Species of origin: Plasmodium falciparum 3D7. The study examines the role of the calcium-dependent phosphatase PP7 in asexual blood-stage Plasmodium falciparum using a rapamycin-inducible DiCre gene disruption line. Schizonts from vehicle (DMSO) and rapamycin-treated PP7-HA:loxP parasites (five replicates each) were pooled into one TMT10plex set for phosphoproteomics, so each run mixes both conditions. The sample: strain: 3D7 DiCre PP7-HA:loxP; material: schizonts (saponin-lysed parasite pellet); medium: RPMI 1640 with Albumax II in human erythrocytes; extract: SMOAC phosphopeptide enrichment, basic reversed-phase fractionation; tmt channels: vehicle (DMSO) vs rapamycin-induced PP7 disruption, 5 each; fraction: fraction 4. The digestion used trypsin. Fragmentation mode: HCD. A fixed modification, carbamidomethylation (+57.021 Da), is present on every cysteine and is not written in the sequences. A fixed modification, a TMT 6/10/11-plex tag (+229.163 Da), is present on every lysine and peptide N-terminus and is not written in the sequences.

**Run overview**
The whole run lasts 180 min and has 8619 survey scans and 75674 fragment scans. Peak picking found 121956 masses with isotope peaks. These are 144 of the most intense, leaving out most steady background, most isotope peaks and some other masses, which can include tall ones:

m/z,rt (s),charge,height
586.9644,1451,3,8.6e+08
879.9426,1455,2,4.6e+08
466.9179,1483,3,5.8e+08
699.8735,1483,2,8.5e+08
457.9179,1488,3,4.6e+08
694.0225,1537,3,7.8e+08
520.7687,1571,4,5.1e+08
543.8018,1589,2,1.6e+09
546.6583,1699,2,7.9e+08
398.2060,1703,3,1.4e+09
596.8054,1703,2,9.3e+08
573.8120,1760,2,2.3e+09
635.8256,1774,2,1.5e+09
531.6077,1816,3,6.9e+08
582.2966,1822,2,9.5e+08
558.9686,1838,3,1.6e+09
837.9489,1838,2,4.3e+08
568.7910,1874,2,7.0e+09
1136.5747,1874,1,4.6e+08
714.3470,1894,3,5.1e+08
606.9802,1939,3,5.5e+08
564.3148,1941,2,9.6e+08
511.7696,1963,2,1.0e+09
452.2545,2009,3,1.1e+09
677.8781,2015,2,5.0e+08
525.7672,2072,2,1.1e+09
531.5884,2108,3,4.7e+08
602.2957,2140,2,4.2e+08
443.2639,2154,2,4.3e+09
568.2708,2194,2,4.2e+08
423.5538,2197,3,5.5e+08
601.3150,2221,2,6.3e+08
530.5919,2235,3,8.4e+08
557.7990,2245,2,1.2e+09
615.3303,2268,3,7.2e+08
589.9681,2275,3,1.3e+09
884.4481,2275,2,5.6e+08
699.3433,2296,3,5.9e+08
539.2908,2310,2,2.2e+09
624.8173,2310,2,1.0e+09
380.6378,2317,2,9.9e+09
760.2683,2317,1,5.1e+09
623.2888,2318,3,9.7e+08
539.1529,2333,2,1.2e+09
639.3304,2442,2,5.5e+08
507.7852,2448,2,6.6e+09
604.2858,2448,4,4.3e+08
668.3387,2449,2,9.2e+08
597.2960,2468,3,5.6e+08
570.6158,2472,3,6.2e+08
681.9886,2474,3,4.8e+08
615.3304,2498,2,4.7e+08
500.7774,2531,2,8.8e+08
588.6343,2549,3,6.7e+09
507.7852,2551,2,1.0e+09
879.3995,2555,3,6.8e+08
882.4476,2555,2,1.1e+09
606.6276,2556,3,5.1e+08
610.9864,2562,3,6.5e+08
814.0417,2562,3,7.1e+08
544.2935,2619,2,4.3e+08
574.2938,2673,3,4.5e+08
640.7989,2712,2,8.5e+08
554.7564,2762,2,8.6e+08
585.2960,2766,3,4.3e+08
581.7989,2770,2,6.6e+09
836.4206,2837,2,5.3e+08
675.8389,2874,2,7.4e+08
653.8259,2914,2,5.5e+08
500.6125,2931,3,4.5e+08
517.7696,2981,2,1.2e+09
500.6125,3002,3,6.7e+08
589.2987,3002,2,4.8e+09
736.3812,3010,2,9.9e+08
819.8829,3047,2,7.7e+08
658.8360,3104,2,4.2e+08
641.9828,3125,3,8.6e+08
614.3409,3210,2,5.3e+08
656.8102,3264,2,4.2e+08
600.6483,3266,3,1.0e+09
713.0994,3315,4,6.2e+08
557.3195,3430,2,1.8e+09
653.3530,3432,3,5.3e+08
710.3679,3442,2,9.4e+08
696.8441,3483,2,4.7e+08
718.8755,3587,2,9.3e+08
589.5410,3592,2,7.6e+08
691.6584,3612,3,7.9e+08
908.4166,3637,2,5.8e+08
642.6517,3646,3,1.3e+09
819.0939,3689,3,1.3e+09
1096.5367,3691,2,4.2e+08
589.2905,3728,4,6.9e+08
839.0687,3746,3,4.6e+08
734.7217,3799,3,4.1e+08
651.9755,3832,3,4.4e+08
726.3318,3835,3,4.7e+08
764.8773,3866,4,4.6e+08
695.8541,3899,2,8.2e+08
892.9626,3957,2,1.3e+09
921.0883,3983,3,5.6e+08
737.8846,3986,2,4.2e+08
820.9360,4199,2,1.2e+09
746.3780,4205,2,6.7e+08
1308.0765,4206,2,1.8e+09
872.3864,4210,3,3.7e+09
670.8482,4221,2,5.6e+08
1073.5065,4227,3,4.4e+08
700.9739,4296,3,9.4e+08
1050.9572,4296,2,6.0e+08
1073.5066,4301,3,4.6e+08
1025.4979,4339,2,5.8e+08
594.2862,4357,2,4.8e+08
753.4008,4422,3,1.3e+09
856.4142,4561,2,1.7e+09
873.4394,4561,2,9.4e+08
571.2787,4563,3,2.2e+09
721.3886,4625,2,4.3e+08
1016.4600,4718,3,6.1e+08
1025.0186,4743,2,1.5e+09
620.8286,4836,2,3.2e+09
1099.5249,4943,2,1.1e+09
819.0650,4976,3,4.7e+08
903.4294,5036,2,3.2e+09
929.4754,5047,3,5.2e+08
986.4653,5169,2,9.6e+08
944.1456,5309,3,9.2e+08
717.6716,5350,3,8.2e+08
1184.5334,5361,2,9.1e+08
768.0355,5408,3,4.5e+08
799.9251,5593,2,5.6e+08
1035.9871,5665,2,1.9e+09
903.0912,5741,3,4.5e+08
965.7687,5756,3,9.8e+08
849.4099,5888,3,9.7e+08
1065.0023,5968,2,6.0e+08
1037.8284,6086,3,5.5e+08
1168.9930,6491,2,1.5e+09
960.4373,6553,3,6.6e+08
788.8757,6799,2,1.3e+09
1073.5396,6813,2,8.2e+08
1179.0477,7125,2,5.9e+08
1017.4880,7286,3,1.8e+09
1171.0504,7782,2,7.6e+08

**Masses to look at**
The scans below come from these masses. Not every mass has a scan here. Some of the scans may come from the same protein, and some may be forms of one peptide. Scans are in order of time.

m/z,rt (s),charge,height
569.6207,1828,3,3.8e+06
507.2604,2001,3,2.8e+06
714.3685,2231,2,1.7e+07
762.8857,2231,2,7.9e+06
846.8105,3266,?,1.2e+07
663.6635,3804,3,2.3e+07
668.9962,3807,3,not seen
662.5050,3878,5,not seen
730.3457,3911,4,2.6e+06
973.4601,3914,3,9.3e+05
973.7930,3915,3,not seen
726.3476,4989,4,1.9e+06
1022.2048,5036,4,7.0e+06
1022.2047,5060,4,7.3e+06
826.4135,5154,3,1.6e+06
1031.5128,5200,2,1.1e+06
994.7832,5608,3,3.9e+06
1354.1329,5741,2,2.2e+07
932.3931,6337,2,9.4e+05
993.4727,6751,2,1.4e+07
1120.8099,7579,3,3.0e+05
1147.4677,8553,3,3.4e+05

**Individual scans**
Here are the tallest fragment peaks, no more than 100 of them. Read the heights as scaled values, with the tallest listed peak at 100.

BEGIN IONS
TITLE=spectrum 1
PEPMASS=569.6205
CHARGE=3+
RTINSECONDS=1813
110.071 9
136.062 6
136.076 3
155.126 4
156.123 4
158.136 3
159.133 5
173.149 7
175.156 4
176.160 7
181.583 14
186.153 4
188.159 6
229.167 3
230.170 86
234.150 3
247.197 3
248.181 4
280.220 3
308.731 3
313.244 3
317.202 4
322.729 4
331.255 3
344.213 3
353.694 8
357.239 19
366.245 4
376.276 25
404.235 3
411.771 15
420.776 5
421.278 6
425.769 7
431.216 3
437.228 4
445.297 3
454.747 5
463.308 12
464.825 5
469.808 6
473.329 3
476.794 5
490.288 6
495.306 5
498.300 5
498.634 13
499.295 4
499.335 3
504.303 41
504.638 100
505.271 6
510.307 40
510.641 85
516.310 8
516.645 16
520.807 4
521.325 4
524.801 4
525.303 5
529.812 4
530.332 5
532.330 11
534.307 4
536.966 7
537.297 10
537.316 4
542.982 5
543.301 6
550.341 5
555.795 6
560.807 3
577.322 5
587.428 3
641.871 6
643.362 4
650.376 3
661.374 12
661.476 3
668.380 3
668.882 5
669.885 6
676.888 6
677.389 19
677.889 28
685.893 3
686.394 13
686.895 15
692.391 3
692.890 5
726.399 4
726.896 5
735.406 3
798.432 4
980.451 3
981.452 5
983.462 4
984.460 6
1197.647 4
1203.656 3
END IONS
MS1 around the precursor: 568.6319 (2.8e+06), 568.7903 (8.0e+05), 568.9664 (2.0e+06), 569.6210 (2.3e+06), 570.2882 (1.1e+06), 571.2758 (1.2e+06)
Identified fragments: 110.071 is H immonium, 230.170 is whole tag, 322.729 is b(2)^2, 357.239 is b(3)-H3PO4^2, 376.276 is y(1), 425.769 is b(4)-H3PO4^2, 445.297 is y(2)-H2O, 463.308 is y(2), 490.288 is b(5)-H3PO4^2, 532.330 is y(3)-H3PO4, 536.966 is precursor-H3PO4^3, 537.297 is precursor-H3PO4^3+i, 587.428 is b(1), 661.374 is y(4)-H3PO4, 798.432 is y(5)-H3PO4
Candidates, best first:
#1 KGS[+79.9663]HES[+79.9663]SK: 90%
Protein: Chorein N-terminal domain-containing protein (PF3D7_0522400, C0H4F8)

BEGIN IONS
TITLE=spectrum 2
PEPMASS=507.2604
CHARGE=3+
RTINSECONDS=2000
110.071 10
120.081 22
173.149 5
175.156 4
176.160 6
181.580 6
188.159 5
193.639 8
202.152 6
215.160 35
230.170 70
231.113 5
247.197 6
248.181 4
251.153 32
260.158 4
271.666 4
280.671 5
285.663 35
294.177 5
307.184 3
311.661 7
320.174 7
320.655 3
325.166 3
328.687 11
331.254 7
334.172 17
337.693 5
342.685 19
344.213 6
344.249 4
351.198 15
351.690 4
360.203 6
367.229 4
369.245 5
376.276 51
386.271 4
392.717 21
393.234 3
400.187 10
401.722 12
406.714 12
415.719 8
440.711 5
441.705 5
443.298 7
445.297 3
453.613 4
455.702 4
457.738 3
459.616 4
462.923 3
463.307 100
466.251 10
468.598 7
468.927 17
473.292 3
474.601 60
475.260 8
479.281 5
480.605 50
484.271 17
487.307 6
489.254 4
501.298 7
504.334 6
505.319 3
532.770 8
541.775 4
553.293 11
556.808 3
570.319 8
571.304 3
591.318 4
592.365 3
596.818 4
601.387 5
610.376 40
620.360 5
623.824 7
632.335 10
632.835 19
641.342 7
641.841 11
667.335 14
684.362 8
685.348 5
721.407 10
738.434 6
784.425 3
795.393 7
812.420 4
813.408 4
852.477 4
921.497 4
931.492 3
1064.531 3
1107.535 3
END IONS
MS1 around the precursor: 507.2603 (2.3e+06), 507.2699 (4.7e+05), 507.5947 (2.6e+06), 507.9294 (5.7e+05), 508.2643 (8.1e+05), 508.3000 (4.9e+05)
Identified fragments: 120.081 is F immonium, 193.639 is b(1)^2, 230.170 is whole tag, 251.153 is b(2)^2, 285.663 is b(3)-H3PO4^2, 342.685 is b(4)-H3PO4^2, 376.276 is y(1), 386.271 is b(1), 406.714 is b(5)-H3PO4^2, 445.297 is y(2)-H2O, 455.702 is b(5)^2, 463.307 is y(2), 474.601 is precursor-H3PO4^3, 484.271 is b(2)-NH3, 501.298 is b(2), 570.319 is b(3)-H3PO4, 592.365 is y(3)-H2O, 610.376 is y(3), 684.362 is b(4)-H3PO4, 721.407 is y(4)-NH3, 738.434 is y(4), 812.420 is b(5)-H3PO4, 852.477 is y(5), 921.497 is y(6)-H3PO4
Candidates, best first:
#1 RDS[+79.9663]NQFSK: 99%
Protein: Chorein N-terminal domain-containing protein (PF3D7_0522400, C0H4F8)

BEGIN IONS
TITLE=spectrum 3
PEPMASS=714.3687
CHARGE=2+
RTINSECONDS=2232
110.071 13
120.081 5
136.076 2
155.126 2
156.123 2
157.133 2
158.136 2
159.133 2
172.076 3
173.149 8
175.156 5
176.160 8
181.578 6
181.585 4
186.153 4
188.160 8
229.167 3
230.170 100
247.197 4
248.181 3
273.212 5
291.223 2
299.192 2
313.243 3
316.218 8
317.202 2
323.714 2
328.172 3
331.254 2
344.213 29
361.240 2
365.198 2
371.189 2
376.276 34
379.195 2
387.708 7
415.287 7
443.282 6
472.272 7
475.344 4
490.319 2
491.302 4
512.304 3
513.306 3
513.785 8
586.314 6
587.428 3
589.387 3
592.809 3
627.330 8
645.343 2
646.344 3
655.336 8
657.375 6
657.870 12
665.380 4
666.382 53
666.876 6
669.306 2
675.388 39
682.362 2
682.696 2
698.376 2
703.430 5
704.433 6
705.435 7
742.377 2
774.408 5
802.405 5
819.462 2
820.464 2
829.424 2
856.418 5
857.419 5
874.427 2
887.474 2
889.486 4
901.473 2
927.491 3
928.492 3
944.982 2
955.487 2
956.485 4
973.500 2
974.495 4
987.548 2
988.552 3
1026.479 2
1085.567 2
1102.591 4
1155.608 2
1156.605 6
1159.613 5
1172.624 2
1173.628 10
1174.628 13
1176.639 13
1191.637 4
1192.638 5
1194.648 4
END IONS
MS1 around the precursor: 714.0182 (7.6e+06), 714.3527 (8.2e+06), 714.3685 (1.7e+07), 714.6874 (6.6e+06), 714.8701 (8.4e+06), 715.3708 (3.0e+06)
Identified fragments: 230.170 is whole tag, 316.218 is a(1), 344.213 is b(1), 376.276 is y(1), 415.287 is a(2), 443.282 is b(2), 475.344 is y(2), 512.304 is b(3)-H3PO4, 589.387 is y(3), 627.330 is b(4)-H3PO4, 665.380 is precursor-H3PO4^2, 703.430 is y(4), 887.474 is y(6)-H3PO4
Candidates, best first:
#1 NVS[+79.9663]DNNVK: 99%
Protein: Chorein N-terminal domain-containing protein (PF3D7_0522400, C0H4F8)

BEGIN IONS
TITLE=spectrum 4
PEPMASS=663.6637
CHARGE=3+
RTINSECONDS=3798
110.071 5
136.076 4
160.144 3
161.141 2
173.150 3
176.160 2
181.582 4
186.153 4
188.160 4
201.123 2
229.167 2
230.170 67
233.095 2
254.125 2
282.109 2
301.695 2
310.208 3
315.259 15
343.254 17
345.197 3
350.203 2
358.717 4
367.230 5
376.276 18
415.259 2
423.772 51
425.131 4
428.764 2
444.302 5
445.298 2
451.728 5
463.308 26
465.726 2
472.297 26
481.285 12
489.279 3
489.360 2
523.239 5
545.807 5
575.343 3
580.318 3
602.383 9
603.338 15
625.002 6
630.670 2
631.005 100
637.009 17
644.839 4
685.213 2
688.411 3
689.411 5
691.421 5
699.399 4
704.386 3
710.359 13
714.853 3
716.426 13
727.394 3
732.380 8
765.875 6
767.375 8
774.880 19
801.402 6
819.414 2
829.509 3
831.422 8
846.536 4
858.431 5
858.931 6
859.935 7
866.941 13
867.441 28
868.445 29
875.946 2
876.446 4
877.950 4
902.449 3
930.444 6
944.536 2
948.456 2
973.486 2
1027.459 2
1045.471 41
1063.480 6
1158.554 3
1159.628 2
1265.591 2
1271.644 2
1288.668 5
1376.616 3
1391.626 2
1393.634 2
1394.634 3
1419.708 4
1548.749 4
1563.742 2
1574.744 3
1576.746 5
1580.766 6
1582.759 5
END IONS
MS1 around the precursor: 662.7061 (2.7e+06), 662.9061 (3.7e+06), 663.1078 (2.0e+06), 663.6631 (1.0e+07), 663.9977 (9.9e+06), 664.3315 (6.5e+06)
Identified fragments: 230.170 is whole tag, 301.695 is y(3)-NH3^2, 310.208 is y(3)^2, 315.259 is a(1), 343.254 is b(1), 358.717 is y(4)-NH3^2, 367.230 is y(4)^2, 376.276 is y(1), 415.259 is y(5)-NH3^2, 423.772 is y(5)^2, 444.302 is a(2), 445.298 is y(2)-H2O, 463.308 is y(2), 472.297 is b(2), 481.285 is y(6)^2, 545.807 is y(7)^2, 575.343 is a(3), 580.318 is y(8)-H3PO4^2, 602.383 is y(3)-NH3, 603.338 is b(3), 631.005 is precursor-H3PO4^3, 644.839 is y(9)-H3PO4^2, 704.386 is a(4), 710.359 is y(10)-H3PO4^2, 714.853 is b(10)-H3PO4^2, 716.426 is y(4)-NH3, 732.380 is b(4), 774.880 is y(11)-H3PO4^2, 801.402 is b(5)-H3PO4, 829.509 is y(5)-NH3, 846.536 is y(5), 930.444 is b(6)-H3PO4, 944.536 is y(6)-NH3, 1045.471 is b(7)-H3PO4, 1158.554 is b(8)-H3PO4, 1159.628 is y(8)-H3PO4, 1288.668 is y(9)-H3PO4, 1419.708 is y(10)-H3PO4, 1548.749 is y(11)-H3PO4
Candidates, best first:
#1 IEMES[+79.9663]EDLNRSK: 99%
Protein: Chorein N-terminal domain-containing protein (PF3D7_0522400, C0H4F8)

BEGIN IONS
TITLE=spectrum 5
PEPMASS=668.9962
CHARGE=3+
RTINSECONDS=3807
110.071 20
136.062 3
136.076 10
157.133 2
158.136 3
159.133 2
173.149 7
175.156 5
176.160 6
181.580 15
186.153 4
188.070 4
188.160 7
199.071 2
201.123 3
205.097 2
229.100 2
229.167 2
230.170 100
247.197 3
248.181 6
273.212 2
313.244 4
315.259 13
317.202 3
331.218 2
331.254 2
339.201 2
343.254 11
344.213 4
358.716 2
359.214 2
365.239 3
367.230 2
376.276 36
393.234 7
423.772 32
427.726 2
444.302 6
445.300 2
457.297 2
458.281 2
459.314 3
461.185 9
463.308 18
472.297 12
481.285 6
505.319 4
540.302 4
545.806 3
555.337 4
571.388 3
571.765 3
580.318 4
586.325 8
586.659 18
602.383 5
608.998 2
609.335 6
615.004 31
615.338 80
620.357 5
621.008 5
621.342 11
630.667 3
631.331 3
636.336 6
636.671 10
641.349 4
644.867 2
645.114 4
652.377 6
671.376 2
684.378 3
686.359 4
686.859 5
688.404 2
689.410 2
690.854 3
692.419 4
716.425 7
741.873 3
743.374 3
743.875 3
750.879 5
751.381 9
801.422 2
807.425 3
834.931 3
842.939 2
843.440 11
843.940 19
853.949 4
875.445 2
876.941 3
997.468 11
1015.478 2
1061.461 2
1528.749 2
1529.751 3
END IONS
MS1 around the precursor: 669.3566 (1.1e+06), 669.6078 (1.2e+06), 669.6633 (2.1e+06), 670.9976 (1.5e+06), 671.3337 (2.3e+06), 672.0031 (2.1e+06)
Compared with scan 4, the neutral mass is about 16.00 Da heavier. The peaks in common include that scan's b(1), b(2), y(1), y(2), y(4)^2, y(5)^2, y(6)^2 and y(7)^2.
Identified fragments: 230.170 is whole tag, 315.259 is a(1), 343.254 is b(1), 358.716 is y(4)-NH3^2, 367.230 is y(4)^2, 376.276 is y(1), 423.772 is y(5)^2, 444.302 is a(2), 445.300 is y(2)-H2O, 463.308 is y(2), 472.297 is b(2), 481.285 is y(6)^2, 545.806 is y(7)^2, 555.337 is b(3)-CH4SO, 580.318 is y(8)-H3PO4^2, 602.383 is y(3)-NH3, 636.336 is precursor-H3PO4^3, 636.671 is precursor-H3PO4^3+i, 684.378 is b(4)-CH4SO, 716.425 is y(4)-NH3, 1061.461 is b(7)-H3PO4
Candidates, best first:
#1 IEM[+15.9949]ES[+79.9663]EDLNRSK: 99%
Protein: Chorein N-terminal domain-containing protein (PF3D7_0522400, C0H4F8)

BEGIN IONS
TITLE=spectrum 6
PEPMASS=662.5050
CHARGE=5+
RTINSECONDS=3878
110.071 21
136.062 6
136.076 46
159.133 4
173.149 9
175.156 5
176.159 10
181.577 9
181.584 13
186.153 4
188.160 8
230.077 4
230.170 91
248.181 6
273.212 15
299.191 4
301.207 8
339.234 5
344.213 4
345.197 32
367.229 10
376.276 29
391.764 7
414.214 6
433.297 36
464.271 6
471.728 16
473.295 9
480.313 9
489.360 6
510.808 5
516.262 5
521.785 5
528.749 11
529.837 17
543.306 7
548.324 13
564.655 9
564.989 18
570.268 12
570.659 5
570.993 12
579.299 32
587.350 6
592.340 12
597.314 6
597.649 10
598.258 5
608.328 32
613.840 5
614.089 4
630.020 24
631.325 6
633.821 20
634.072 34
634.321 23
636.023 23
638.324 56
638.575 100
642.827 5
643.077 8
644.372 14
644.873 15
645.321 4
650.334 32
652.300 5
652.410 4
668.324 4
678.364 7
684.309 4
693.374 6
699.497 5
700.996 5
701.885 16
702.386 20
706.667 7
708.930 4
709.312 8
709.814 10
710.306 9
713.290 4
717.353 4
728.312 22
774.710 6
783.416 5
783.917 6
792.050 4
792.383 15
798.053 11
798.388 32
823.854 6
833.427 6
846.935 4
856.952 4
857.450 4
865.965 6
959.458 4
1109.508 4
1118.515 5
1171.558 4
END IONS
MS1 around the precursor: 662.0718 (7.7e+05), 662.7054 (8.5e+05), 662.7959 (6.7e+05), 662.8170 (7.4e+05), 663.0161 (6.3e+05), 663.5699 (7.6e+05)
Identified fragments: 110.071 is H immonium, 136.076 is Y immonium, 230.170 is whole tag, 345.197 is b(1), 376.276 is y(1), 391.764 is y(4)^2, 414.214 is b(5)^2, 471.728 is b(6)^2, 473.295 is y(5)^2, 528.749 is b(7)^2, 529.837 is y(6)^2, 570.268 is b(8)-H3PO4^2, 587.350 is y(7)^2, 598.258 is internal-PNRDD, 644.372 is y(8)^2, 644.873 is y(8)^2+i, 652.410 is y(3)-NH3, 693.374 is y(9)-NH3^2, 701.885 is y(9)^2, 702.386 is y(9)^2+i, 709.312 is b(10)-H3PO4^2, 709.814 is b(10)-H3PO4^2+i, 783.416 is y(10)^2, 783.917 is y(10)^2+i
Candidates, best first:
#1 DPNRDDNT[+79.9663]YDNNYDNDLYIHRK: 95%
Protein: Chorein N-terminal domain-containing protein (PF3D7_0522400, C0H4F8)

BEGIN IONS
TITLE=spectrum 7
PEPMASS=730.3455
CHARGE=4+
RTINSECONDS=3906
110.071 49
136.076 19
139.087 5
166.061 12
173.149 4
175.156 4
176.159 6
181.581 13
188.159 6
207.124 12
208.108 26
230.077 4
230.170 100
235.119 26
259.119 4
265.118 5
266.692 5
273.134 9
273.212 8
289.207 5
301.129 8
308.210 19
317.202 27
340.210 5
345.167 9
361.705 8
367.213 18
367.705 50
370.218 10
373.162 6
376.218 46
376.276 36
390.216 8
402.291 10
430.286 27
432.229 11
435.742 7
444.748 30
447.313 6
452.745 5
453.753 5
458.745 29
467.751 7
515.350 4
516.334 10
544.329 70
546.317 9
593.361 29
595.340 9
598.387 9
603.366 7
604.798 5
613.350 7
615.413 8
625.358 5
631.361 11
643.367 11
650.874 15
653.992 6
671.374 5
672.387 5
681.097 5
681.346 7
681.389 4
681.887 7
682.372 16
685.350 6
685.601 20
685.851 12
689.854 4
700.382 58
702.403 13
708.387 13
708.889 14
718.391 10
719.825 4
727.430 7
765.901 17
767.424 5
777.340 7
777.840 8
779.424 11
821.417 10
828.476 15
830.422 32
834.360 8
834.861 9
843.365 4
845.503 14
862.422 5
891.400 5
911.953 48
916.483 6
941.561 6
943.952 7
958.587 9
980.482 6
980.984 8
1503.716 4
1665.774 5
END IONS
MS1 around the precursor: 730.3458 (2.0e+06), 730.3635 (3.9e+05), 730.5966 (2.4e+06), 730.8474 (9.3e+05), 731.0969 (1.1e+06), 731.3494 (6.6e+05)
Identified fragments: 110.071 is H immonium, 136.076 is Y immonium, 230.170 is whole tag, 266.692 is y(2)^2, 289.207 is a(1), 308.210 is y(3)-CH4SO^2, 317.202 is b(1), 340.210 is y(3)^2, 376.276 is y(1), 402.291 is a(2), 430.286 is b(2), 467.751 is b(7)-H3PO4^2, 515.350 is y(2)-NH3, 516.334 is a(3), 544.329 is b(3), 593.361 is y(8)-CH4SO^2, 603.366 is a(4), 613.350 is b(4)-H2O, 615.413 is y(3)-CH4SO, 625.358 is y(8)^2, 631.361 is b(4), 700.382 is b(5)-H3PO4, 830.422 is y(12)-CH4SO^2, 843.365 is b(13)-H3PO4^2, 845.503 is y(5)-CH4SO, 862.422 is y(12)^2, 911.953 is y(13)-CH4SO^2, 943.952 is y(13)^2, 958.587 is y(6)-CH4SO
Candidates, best first:
#1 SINSS[+79.9663]PHYEDDDNLITEM[+15.9949]RK: 95%
Protein: Chorein N-terminal domain-containing protein (PF3D7_0522400, C0H4F8)

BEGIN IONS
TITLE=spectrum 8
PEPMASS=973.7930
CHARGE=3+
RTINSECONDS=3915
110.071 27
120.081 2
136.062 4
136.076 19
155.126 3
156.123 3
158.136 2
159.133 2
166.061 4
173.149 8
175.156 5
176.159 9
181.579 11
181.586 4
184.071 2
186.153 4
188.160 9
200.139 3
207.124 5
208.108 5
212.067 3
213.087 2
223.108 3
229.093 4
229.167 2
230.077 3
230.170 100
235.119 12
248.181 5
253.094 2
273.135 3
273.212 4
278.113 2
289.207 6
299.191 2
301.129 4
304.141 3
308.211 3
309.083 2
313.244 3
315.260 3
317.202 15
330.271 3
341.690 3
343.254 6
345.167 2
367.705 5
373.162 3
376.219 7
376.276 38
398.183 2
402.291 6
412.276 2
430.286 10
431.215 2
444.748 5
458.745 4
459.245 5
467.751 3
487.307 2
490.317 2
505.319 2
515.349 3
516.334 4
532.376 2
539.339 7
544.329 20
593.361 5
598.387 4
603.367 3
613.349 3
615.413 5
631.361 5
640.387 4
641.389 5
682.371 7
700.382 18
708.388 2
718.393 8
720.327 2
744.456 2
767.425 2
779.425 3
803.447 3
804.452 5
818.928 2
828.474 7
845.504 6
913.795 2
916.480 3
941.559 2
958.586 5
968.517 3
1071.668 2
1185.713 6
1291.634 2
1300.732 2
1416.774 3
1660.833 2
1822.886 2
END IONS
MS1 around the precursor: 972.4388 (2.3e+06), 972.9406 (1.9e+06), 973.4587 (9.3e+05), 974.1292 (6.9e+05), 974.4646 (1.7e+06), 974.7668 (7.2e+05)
Identified fragments: 110.071 is H immonium, 136.076 is Y immonium, 230.170 is whole tag, 289.207 is a(1), 317.202 is b(1), 376.276 is y(1), 402.291 is a(2), 412.276 is b(2)-H2O, 430.286 is b(2), 467.751 is b(7)-H2O^2, 515.349 is y(2)-NH3, 516.334 is a(3), 532.376 is y(2), 544.329 is b(3), 603.367 is a(4), 613.349 is b(4)-H2O, 615.413 is y(3)-CH4SO, 631.361 is b(4), 700.382 is b(5)-H2O, 718.393 is b(5), 744.456 is y(4)-CH4SO, 845.504 is y(5)-CH4SO, 958.586 is y(6)-CH4SO, 1071.668 is y(7)-CH4SO, 1185.713 is y(8)-CH4SO
Candidates, best first:
#1 SINSSPHY[+79.9663]EDDDNLITEM[+15.9949]RK selected as M+1: 50%
#2 SINSS[+79.9663]PHYEDDDNLITEM[+15.9949]RK selected as M+1: 25%
#3 SINSSPHYEDDDNLIT[+79.9663]EM[+15.9949]RK selected as M+1: 15%
The site of the modification is ambiguous.
Protein: Chorein N-terminal domain-containing protein (PF3D7_0522400, C0H4F8)

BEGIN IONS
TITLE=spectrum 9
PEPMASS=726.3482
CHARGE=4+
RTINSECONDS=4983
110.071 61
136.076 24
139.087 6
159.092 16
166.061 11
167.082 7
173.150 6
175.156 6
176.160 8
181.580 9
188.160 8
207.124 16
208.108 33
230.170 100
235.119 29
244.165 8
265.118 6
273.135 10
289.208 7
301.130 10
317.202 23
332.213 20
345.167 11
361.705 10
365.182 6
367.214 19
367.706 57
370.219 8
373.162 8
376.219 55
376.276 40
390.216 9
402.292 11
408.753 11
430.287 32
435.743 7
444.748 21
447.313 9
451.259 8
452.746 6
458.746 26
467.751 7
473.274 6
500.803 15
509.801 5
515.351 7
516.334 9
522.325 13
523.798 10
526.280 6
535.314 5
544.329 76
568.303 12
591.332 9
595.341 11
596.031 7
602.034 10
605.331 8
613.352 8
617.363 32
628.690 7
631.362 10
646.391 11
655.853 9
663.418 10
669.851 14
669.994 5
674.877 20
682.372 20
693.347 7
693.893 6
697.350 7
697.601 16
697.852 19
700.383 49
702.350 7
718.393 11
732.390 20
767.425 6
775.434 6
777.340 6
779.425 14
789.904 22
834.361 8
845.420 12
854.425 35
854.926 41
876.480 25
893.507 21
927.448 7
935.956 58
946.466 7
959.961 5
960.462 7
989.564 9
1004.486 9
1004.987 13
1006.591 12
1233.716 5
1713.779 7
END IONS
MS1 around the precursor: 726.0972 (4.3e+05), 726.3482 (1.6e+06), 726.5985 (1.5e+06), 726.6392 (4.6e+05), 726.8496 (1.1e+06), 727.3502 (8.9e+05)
Relative to scan 7, this peptide measures about 15.99 Da lighter. The peaks in common include that scan's b(1), b(2), b(3), b(4) and y(1). Moved by the same mass, divided by the ion's charge: that scan's y(3)^2 to 332.213, y(8)^2 to 617.363, y(12)^2 to 854.425, y(13)^2 to 935.956.
Identified fragments: 110.071 is H immonium, 136.076 is Y immonium, 207.124 is internal-PH-CO, 230.170 is whole tag, 235.119 is internal-PH, 273.135 is internal-HY-CO, 289.208 is a(1), 301.130 is internal-HY, 317.202 is b(1), 332.213 is y(3)^2, 376.276 is y(1), 402.292 is a(2), 430.287 is b(2), 467.751 is b(7)-H3PO4^2, 515.351 is y(2)-NH3, 516.334 is a(3), 544.329 is b(3), 613.352 is b(4)-H2O, 617.363 is y(8)^2, 631.362 is b(4), 646.391 is y(3)-NH3, 663.418 is y(3), 669.994 is y(14)^3, 674.877 is y(9)^2, 700.383 is b(5)-H3PO4, 702.350 is y(15)^3, 732.390 is y(10)^2, 775.434 is y(4)-NH3, 789.904 is y(11)^2, 845.420 is y(12)-H2O^2, 854.425 is y(12)^2, 854.926 is y(12)^2+i, 876.480 is y(5)-NH3, 893.507 is y(5), 927.448 is y(13)-NH3^2, 935.956 is y(13)^2, 989.564 is y(6)-NH3, 1004.486 is y(14)^2, 1004.987 is y(14)^2+i, 1006.591 is y(6), 1233.716 is y(8)
Candidates, best first:
#1 SINSS[+79.9663]PHYEDDDNLITEMRK: 95%
Protein: Chorein N-terminal domain-containing protein (PF3D7_0522400, C0H4F8)

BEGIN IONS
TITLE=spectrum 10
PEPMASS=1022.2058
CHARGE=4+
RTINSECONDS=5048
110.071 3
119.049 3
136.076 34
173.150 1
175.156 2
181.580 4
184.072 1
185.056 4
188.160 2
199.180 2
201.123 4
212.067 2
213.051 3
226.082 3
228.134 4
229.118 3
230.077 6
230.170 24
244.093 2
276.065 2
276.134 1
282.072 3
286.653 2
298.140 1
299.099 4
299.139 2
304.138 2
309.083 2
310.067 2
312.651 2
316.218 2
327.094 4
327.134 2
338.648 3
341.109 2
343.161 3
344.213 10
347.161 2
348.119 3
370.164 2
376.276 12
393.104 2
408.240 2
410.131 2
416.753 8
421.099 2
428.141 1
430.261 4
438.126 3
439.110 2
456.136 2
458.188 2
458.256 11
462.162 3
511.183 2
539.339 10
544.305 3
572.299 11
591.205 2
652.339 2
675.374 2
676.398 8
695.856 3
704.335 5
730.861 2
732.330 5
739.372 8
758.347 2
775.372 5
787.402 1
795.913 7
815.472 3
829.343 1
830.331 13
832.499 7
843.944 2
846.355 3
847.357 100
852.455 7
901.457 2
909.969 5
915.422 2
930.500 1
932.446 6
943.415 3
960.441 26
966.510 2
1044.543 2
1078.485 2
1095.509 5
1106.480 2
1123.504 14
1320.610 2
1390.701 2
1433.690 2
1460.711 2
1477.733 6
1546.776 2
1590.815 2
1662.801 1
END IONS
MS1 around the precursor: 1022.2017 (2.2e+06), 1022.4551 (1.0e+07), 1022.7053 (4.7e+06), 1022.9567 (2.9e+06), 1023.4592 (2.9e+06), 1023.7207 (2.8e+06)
Identified fragments: 110.071 is H immonium, 136.076 is Y immonium, 201.123 is internal-IS, 226.082 is internal-NE-H2O, 228.134 is internal-NL, 229.118 is internal-DI, 230.077 is internal-DN, 230.170 is whole tag, 244.093 is internal-NE, 276.065 is internal-CD, 299.139 is internal-YY-CO, 316.218 is a(1), 327.134 is internal-YY, 343.161 is internal-DNL, 344.213 is b(1), 376.276 is y(1), 408.240 is y(4)-NH3^2, 416.753 is y(4)^2, 430.261 is a(2), 458.188 is internal-DNLD, 458.256 is b(2), 539.339 is y(2), 544.305 is a(3), 572.299 is b(3), 652.339 is y(8)^2, 676.398 is y(3), 695.856 is y(9)^2, 704.335 is a(4), 730.861 is y(10)-NH3^2, 732.330 is b(4), 739.372 is y(10)^2, 787.402 is y(11)-NH3^2, 795.913 is y(11)^2, 815.472 is y(4)-NH3, 829.343 is b(5)-H2O, 830.331 is b(5)-NH3, 832.499 is y(4), 843.944 is y(12)-NH3^2, 847.357 is b(5), 852.455 is y(12)^2, 901.457 is y(13)-NH3^2, 909.969 is y(13)^2, 930.500 is y(5)-NH3, 932.446 is a(6), 943.415 is b(6)-NH3, 960.441 is b(6), 966.510 is y(14)^2, 1044.543 is y(6)-NH3, 1095.509 is a(7), 1106.480 is b(7)-NH3, 1123.504 is b(7), 1390.701 is y(9), 1460.711 is y(10)-NH3, 1477.733 is y(10), 1590.815 is y(11)
Candidates, best first:
#1 NNNCDIYYS[+79.9663]DNENDNLDIISSNQNDRHYK: 80%
#2 NNNCDIYY[+79.9663]SDNENDNLDIISSNQNDRHYK: 15%
The site of the modification is ambiguous.
Protein: Chorein N-terminal domain-containing protein (PF3D7_0522400, C0H4F8)

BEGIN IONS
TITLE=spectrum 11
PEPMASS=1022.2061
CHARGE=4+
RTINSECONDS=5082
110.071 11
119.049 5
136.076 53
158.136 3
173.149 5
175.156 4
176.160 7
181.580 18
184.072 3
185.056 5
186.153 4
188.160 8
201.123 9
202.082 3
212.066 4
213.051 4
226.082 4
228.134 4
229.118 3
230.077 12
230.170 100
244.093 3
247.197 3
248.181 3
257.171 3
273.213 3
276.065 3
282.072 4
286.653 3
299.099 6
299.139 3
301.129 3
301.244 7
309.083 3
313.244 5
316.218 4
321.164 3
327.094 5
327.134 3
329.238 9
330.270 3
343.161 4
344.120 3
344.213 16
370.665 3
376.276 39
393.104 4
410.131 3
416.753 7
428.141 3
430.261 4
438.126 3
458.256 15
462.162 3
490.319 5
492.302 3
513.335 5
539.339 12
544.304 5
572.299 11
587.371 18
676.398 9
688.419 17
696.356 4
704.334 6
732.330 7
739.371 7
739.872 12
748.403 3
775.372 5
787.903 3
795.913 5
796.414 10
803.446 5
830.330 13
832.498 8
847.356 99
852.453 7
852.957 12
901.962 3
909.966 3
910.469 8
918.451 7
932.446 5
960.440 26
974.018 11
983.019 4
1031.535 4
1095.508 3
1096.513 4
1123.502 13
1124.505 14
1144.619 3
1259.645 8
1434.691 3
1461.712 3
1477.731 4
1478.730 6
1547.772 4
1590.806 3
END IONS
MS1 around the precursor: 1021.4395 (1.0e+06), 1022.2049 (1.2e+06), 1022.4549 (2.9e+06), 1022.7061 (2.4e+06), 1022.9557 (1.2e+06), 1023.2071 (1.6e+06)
Identified fragments: 110.071 is H immonium, 136.076 is Y immonium, 184.072 is internal-SN-H2O, 201.123 is internal-IS, 202.082 is internal-SN, 226.082 is internal-NE-H2O, 228.134 is internal-NL, 229.118 is internal-DI, 230.077 is internal-DN, 230.170 is whole tag, 244.093 is internal-NE, 276.065 is internal-CD, 299.139 is internal-YY-CO, 301.129 is internal-HY, 316.218 is a(1), 327.134 is internal-YY, 343.161 is internal-DNL, 344.120 is internal-NDN, 344.213 is b(1), 376.276 is y(1), 416.753 is y(4)^2, 430.261 is a(2), 458.256 is b(2), 539.339 is y(2), 544.304 is a(3), 572.299 is b(3), 676.398 is y(3), 704.334 is a(4), 732.330 is b(4), 739.371 is y(10)^2, 739.872 is y(10)^2+i, 795.913 is y(11)^2, 796.414 is y(11)^2+i, 830.330 is b(5)-NH3, 832.498 is y(4), 847.356 is b(5), 852.453 is y(12)^2, 852.957 is y(12)^2+i, 909.966 is y(13)^2, 932.446 is a(6), 960.440 is b(6), 1095.508 is a(7), 1096.513 is a(7)+i, 1123.502 is b(7), 1124.505 is b(7)+i, 1477.731 is y(10), 1478.730 is y(10)+i, 1590.806 is y(11)
Candidates, best first:
#1 NNNCDIYYS[+79.9663]DNENDNLDIISSNQNDRHYK: 70%
#2 NNNCDIYY[+79.9663]SDNENDNLDIISSNQNDRHYK: 30%
The site of the modification is ambiguous.
Protein: Chorein N-terminal domain-containing protein (PF3D7_0522400, C0H4F8)

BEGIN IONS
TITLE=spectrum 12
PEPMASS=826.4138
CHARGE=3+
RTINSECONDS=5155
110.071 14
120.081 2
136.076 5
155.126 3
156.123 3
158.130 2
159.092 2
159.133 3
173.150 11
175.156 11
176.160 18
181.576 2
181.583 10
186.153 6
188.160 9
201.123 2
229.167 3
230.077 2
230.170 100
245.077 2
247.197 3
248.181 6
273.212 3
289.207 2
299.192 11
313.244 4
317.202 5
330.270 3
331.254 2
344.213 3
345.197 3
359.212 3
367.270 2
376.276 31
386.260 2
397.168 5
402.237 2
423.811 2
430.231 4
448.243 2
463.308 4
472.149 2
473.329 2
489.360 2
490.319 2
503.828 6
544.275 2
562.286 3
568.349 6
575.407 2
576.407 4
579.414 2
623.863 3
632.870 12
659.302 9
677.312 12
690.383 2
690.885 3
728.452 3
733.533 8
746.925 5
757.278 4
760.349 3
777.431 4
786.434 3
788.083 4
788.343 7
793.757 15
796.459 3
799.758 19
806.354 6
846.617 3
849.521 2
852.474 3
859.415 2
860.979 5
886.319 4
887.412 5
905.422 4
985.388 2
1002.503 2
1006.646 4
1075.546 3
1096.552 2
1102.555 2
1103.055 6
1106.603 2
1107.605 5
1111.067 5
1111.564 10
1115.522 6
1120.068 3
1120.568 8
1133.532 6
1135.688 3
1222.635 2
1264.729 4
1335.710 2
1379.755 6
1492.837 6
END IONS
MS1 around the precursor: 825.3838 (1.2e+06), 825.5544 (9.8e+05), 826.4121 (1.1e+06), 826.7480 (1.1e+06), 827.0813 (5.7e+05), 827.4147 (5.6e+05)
Identified fragments: 230.170 is whole tag, 367.270 is y(2)^2, 376.276 is y(1), 397.168 is b(1), 423.811 is y(3)^2, 430.231 is b(2)-H3PO4, 503.828 is y(4)^2, 544.275 is b(3)-H3PO4, 568.349 is y(5)^2, 623.863 is y(6)-H2O^2, 632.870 is y(6)^2, 659.302 is b(4)-H3PO4, 690.383 is y(7)^2, 690.885 is y(7)^2+i, 733.533 is y(2), 746.925 is y(8)^2, 757.278 is b(4), 788.343 is b(5)-H3PO4, 793.757 is precursor-H3PO4^3, 796.459 is y(9)^2, 846.617 is y(3), 852.474 is y(10)-NH3^2, 860.979 is y(10)^2, 886.319 is b(5), 887.412 is b(6)-H3PO4, 985.388 is b(6), 1006.646 is y(4), 1115.522 is b(8)-H3PO4, 1135.688 is y(5), 1264.729 is y(6), 1379.755 is y(7), 1492.837 is y(8)
Candidates, best first:
#1 S[+79.9663]MNDEVLDEECIKK: 99%
Protein: Chorein N-terminal domain-containing protein (PF3D7_0522400, C0H4F8)

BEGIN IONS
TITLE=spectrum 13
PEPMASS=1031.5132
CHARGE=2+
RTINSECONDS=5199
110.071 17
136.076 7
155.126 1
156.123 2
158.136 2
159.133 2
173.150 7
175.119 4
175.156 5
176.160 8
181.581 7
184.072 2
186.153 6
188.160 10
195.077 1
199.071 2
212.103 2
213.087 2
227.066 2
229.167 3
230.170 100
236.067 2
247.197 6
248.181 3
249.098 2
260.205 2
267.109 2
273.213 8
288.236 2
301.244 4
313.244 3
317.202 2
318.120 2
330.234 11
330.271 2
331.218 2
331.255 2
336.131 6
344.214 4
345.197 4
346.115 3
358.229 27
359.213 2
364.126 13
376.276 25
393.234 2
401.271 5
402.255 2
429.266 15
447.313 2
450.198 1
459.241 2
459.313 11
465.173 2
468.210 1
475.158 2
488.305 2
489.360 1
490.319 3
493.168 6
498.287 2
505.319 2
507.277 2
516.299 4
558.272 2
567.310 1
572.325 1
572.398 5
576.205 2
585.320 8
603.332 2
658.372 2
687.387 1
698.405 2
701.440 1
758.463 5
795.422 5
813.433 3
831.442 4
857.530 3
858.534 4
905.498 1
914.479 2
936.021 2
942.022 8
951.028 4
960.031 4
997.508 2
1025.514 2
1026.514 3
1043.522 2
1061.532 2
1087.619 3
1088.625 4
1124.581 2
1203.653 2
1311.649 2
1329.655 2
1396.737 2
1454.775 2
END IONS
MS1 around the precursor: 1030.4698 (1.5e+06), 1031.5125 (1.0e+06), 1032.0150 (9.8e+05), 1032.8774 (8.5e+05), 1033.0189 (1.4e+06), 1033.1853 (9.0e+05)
Identified fragments: 230.170 is whole tag, 330.234 is a(1), 358.229 is b(1), 376.276 is y(1), 401.271 is a(2), 429.266 is b(2), 459.313 is y(2)-CH4SO, 488.305 is a(3), 498.287 is b(3)-H2O, 516.299 is b(3), 567.310 is y(8)-H3PO4^2, 572.398 is y(3)-CH4SO, 585.320 is b(4)-H2O, 603.332 is b(4), 698.405 is b(5)-H2O, 701.440 is y(4)-CH4SO, 758.463 is y(5)-CH4SO, 813.433 is b(6)-H2O, 831.442 is b(6), 857.530 is y(6)-CH4SO, 858.534 is y(6)-CH4SO+i, 914.479 is b(7)-H3PO4, 1043.522 is b(8)-H3PO4
Candidates, best first:
#1 QASSIDT[+79.9663]EVGEIM[+15.9949]K: 95%
Protein: Chorein N-terminal domain-containing protein (PF3D7_0522400, C0H4F8)

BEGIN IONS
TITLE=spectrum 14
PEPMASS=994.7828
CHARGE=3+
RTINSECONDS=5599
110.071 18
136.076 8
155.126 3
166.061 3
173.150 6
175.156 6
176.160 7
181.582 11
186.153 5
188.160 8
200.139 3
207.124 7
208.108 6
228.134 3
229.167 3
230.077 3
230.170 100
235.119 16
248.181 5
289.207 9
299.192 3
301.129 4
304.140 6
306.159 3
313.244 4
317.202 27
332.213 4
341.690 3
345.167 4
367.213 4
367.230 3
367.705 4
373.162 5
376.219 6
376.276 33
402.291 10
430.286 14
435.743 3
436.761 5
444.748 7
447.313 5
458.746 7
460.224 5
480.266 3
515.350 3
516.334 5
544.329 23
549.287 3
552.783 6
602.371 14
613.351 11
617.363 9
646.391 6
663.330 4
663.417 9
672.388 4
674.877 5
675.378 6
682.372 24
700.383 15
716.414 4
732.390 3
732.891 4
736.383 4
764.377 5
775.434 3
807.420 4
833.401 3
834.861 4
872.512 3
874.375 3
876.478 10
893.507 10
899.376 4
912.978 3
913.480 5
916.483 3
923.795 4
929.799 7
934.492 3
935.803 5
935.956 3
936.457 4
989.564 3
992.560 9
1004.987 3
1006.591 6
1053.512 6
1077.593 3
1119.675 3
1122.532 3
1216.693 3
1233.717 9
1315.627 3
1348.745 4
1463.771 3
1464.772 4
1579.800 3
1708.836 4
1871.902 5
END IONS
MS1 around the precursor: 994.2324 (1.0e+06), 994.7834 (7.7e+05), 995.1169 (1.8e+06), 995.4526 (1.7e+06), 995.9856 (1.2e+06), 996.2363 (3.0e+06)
Relative to scan 9, this peptide measures about 79.96 Da heavier. The peaks in common include scan 9's y(3), y(3)^2, y(5), y(6), y(8), y(8)^2, y(9)^2 and y(10)^2.
Identified fragments: 110.071 is H immonium, 136.076 is Y immonium, 230.170 is whole tag, 289.207 is a(1), 317.202 is b(1), 332.213 is y(3)^2, 376.276 is y(1), 402.291 is a(2), 430.286 is b(2), 515.350 is y(2)-NH3, 516.334 is a(3), 544.329 is b(3), 613.351 is b(4)-H2O, 617.363 is y(8)^2, 646.391 is y(3)-NH3, 663.417 is y(3), 674.877 is y(9)^2, 675.378 is y(9)^2+i, 700.383 is b(5)-H3PO4, 732.390 is y(10)^2, 732.891 is y(10)^2+i, 775.434 is y(4)-NH3, 876.478 is y(5)-NH3, 893.507 is y(5), 934.492 is b(7)-H3PO4, 989.564 is y(6)-NH3, 1006.591 is y(6), 1119.675 is y(7), 1216.693 is y(8)-NH3, 1233.717 is y(8), 1348.745 is y(9), 1463.771 is y(10), 1464.772 is y(10)+i
Candidates, best first:
#1 SINSS[+79.9663]PHY[+79.9663]EDDDNLITEMRK: 65%
#2 SINS[+79.9663]SPHY[+79.9663]EDDDNLITEMRK: 30%
The site of the modification is ambiguous.
Protein: Chorein N-terminal domain-containing protein (PF3D7_0522400, C0H4F8)

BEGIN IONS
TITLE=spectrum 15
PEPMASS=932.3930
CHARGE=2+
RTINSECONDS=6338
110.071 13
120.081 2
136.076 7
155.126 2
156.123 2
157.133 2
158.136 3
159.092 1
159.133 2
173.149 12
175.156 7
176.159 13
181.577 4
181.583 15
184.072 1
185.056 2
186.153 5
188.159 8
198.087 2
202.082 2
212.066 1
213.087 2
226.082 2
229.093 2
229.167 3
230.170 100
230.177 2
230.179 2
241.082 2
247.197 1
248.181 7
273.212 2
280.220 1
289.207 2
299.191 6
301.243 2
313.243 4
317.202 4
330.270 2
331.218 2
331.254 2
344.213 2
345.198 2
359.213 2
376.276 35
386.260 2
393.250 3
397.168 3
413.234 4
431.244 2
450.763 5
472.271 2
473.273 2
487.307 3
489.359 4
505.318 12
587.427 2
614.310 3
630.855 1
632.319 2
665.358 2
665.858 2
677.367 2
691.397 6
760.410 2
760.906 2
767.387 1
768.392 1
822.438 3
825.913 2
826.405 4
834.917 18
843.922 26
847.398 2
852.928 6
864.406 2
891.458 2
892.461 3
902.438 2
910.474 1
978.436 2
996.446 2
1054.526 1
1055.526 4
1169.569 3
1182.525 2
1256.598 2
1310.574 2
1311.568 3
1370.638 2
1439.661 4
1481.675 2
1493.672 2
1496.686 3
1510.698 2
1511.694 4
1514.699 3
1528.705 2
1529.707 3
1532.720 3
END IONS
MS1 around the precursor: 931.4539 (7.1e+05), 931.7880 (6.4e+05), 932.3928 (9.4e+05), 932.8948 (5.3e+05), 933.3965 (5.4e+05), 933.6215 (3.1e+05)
Identified fragments: 136.076 is Y immonium, 159.092 is W immonium, 230.170 is whole tag, 289.207 is a(1), 317.202 is b(1), 376.276 is y(1), 413.234 is b(2)-H2O, 431.244 is b(2), 487.307 is y(2)-H2O, 505.318 is y(2), 614.310 is b(4)-H2O, 632.319 is b(4), 691.397 is y(3), 822.438 is y(4), 891.458 is y(5)-H3PO4
Candidates, best first:
#1 SNSNY[+79.9663]S[+79.9663]MWEK: 45%
#2 SNS[+79.9663]NYS[+79.9663]MWEK: 45%
#3 S[+79.9663]NSNYS[+79.9663]MWEK: 5%
The site of the modification is ambiguous.
Protein: Chorein N-terminal domain-containing protein (PF3D7_0522400, C0H4F8)

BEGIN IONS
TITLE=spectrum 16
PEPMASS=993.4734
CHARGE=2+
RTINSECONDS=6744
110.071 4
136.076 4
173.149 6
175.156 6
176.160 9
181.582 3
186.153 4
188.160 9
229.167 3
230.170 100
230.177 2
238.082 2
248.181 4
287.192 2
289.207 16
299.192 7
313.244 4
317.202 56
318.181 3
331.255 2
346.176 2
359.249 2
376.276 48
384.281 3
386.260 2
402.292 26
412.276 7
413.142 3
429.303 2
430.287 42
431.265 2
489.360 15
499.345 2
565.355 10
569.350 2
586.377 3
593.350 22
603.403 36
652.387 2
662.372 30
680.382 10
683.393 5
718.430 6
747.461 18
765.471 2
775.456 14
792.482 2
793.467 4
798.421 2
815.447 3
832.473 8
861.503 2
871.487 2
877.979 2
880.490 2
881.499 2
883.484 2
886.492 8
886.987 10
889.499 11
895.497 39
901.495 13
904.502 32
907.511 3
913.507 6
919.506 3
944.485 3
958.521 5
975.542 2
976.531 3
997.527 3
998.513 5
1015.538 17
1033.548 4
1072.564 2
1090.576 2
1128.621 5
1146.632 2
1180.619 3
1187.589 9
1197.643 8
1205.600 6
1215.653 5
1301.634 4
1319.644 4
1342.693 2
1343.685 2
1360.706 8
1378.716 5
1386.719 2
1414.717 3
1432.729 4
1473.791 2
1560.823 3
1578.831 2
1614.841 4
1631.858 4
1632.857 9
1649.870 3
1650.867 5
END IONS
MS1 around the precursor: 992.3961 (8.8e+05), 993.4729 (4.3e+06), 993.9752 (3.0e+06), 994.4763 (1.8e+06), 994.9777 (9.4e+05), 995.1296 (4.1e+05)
Identified fragments: 136.076 is Y immonium, 230.170 is whole tag, 289.207 is a(1), 317.202 is b(1), 359.249 is y(1)-NH3, 376.276 is y(1), 402.292 is a(2), 412.276 is b(2)-H2O, 430.287 is b(2), 489.360 is y(2), 565.355 is a(3), 586.377 is y(3)-NH3, 593.350 is b(3), 603.403 is y(3), 662.372 is b(4)-H3PO4, 718.430 is y(4), 775.456 is b(5)-H3PO4, 815.447 is y(5)-NH3, 832.473 is y(5), 889.499 is b(6)-H3PO4, 901.495 is y(6)-H3PO4, 944.485 is precursor-H3PO4^2, 1015.538 is y(7)-H3PO4, 1128.621 is y(8)-H3PO4
Candidates, best first:
#1 SIYS[+79.9663]INS[+79.9663]NDNLK: 99%
Protein: Chorein N-terminal domain-containing protein (PF3D7_0522400, C0H4F8)

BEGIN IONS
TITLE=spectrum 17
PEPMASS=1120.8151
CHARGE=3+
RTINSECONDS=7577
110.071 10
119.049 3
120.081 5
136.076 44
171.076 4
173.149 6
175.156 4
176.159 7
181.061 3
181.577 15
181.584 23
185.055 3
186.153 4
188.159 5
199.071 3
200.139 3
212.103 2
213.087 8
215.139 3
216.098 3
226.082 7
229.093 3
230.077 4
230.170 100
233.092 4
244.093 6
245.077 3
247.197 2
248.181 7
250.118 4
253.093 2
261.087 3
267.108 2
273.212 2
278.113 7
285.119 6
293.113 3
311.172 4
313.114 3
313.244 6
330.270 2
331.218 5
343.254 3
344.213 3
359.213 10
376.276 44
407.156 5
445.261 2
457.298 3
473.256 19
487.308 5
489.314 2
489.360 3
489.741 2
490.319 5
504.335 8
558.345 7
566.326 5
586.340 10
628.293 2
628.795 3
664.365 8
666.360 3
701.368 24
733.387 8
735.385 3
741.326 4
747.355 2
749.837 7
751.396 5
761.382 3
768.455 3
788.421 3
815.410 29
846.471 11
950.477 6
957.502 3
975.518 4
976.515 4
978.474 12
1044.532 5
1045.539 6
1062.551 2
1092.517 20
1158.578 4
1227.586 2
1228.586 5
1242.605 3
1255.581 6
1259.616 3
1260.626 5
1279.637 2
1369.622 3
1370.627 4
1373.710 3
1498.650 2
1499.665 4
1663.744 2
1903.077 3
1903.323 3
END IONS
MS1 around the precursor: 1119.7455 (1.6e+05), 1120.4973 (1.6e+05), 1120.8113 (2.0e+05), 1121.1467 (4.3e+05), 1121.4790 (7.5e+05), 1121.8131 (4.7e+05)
Identified fragments: 136.076 is Y immonium, 230.170 is whole tag, 331.218 is a(1), 359.213 is b(1), 376.276 is y(1), 407.156 is internal-YNE, 445.261 is a(2), 473.256 is b(2), 487.308 is y(2)-NH3, 504.335 is y(2), 558.345 is a(3), 586.340 is b(3), 664.365 is y(3), 701.368 is b(4), 733.387 is y(4)-H3PO4, 761.382 is y(11)-H3PO4^2, 815.410 is b(5), 846.471 is y(5)-H3PO4, 950.477 is a(6), 975.518 is y(6)-H3PO4, 976.515 is y(6)-H3PO4+i, 978.474 is b(6), 1062.551 is y(7)-H3PO4, 1092.517 is b(7), 1227.586 is a(8), 1255.581 is b(8), 1369.622 is b(9), 1370.627 is b(9)+i
Candidates, best first:
#1 ENIDNYNYNEY[+79.9663]MITNSELS[+79.9663]CQK: 35%
#2 ENIDNYNYNEYMIT[+79.9663]NSELS[+79.9663]CQK: 30%
#3 ENIDNYNYNEY[+79.9663]MITNS[+79.9663]ELSCQK: 10%
#4 ENIDNYNYNEYMIT[+79.9663]NS[+79.9663]ELSCQK: 10%
The site of the modification is ambiguous.
Protein: Chorein N-terminal domain-containing protein (PF3D7_0522400, C0H4F8)

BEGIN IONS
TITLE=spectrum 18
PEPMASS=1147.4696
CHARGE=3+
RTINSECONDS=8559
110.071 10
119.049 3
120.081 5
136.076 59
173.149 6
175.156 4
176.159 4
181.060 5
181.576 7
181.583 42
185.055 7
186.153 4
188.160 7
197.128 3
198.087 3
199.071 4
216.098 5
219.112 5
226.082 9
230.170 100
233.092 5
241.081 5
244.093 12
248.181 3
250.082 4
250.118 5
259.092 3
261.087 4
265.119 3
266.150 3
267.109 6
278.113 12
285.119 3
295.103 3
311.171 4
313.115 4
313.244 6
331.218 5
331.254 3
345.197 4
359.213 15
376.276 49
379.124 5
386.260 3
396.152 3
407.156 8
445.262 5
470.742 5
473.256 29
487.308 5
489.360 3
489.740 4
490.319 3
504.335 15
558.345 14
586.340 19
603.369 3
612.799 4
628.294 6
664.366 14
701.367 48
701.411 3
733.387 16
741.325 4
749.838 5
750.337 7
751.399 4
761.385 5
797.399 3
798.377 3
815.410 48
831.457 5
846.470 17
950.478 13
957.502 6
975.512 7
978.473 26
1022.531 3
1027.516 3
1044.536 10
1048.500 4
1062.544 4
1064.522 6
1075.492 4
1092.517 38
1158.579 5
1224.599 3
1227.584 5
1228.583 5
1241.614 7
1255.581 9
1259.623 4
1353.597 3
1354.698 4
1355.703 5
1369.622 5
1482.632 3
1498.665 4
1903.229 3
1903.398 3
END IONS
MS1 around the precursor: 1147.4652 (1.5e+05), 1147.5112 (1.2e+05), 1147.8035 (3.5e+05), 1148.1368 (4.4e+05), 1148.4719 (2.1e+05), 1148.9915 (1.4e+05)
Identified fragments: 136.076 is Y immonium, 216.098 is internal-NE-CO, 226.082 is internal-NE-H2O, 230.170 is whole tag, 244.093 is internal-NE, 250.118 is internal-NY-CO, 267.109 is internal-IT[+79.9663]-CO, 278.113 is internal-NY, 295.103 is internal-IT[+79.9663], 331.218 is a(1), 359.213 is b(1), 376.276 is y(1), 407.156 is internal-YNE, 445.262 is a(2), 473.256 is b(2), 487.308 is y(2)-NH3, 504.335 is y(2), 558.345 is a(3), 586.340 is b(3), 664.366 is y(3), 701.367 is b(4), 733.387 is y(4)-H3PO4, 797.399 is b(5)-H2O, 798.377 is b(5)-NH3, 815.410 is b(5), 846.470 is y(5)-H3PO4, 950.478 is a(6), 975.512 is y(6)-H3PO4, 978.473 is b(6), 1062.544 is y(7)-H3PO4, 1064.522 is a(7), 1075.492 is b(7)-NH3, 1092.517 is b(7), 1227.584 is a(8), 1228.583 is a(8)+i, 1255.581 is b(8), 1369.622 is b(9), 1498.665 is b(10)
Candidates, best first:
#1 ENIDNYNYNEY[+79.9663]MIT[+79.9663]NSELS[+79.9663]CQK: 85%
#2 ENIDNYNYNEYMIT[+79.9663]NS[+79.9663]ELS[+79.9663]CQK: 10%
The site of the modification is ambiguous.
Protein: Chorein N-terminal domain-containing protein (PF3D7_0522400, C0H4F8)

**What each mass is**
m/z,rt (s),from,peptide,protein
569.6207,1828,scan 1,KGS[+79.9663]HES[+79.9663]SK,Chorein N-terminal domain-containing protein (C0H4F8)
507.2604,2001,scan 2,RDS[+79.9663]NQFSK,Chorein N-terminal domain-containing protein (C0H4F8)
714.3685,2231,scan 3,NVS[+79.9663]DNNVK,Chorein N-terminal domain-containing protein (C0H4F8)
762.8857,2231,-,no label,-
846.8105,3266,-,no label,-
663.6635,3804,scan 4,IEMES[+79.9663]EDLNRSK,Chorein N-terminal domain-containing protein (C0H4F8)
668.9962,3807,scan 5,IEM[+15.9949]ES[+79.9663]EDLNRSK,Chorein N-terminal domain-containing protein (C0H4F8)
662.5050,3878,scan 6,DPNRDDNT[+79.9663]YDNNYDNDLYIHRK,Chorein N-terminal domain-containing protein (C0H4F8)
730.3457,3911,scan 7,SINSS[+79.9663]PHYEDDDNLITEM[+15.9949]RK,Chorein N-terminal domain-containing protein (C0H4F8)
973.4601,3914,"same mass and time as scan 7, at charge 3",SINSS[+79.9663]PHYEDDDNLITEM[+15.9949]RK,Chorein N-terminal domain-containing protein (C0H4F8)
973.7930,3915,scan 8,SINSSPHY[+79.9663]EDDDNLITEM[+15.9949]RK selected as M+1 (site uncertain),Chorein N-terminal domain-containing protein (C0H4F8)
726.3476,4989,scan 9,SINSS[+79.9663]PHYEDDDNLITEMRK,Chorein N-terminal domain-containing protein (C0H4F8)
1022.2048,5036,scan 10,NNNCDIYYS[+79.9663]DNENDNLDIISSNQNDRHYK (site uncertain),Chorein N-terminal domain-containing protein (C0H4F8)
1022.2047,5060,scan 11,NNNCDIYYS[+79.9663]DNENDNLDIISSNQNDRHYK (site uncertain),Chorein N-terminal domain-containing protein (C0H4F8)
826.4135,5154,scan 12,S[+79.9663]MNDEVLDEECIKK,Chorein N-terminal domain-containing protein (C0H4F8)
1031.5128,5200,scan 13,QASSIDT[+79.9663]EVGEIM[+15.9949]K,Chorein N-terminal domain-containing protein (C0H4F8)
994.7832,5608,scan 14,SINSS[+79.9663]PHY[+79.9663]EDDDNLITEMRK (site uncertain),Chorein N-terminal domain-containing protein (C0H4F8)
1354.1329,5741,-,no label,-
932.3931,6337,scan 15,SNSNY[+79.9663]S[+79.9663]MWEK (site uncertain),Chorein N-terminal domain-containing protein (C0H4F8)
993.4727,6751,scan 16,SIYS[+79.9663]INS[+79.9663]NDNLK,Chorein N-terminal domain-containing protein (C0H4F8)
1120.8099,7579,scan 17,ENIDNYNYNEY[+79.9663]MITNSELS[+79.9663]CQK (site uncertain),Chorein N-terminal domain-containing protein (C0H4F8)
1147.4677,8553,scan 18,ENIDNYNYNEY[+79.9663]MIT[+79.9663]NSELS[+79.9663]CQK (site uncertain),Chorein N-terminal domain-containing protein (C0H4F8)

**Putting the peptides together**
- Scans 1, 2, 3, 4, 5, 6, 7, 8, 9, 10, 11, 12, 13, 14, 15, 16, 17 and 18: 12 peptides of Chorein N-terminal domain-containing protein (PF3D7_0522400, C0H4F8). These scans cover residues 5060-5073, 5126-5139, 5164-5175, 5224-5245, 5739-5767, 6222-6243, 6255-6266, 6739-6748, 6752-6759, 7745-7764, 7809-7816 and 8256-8263 of its 9307 residues.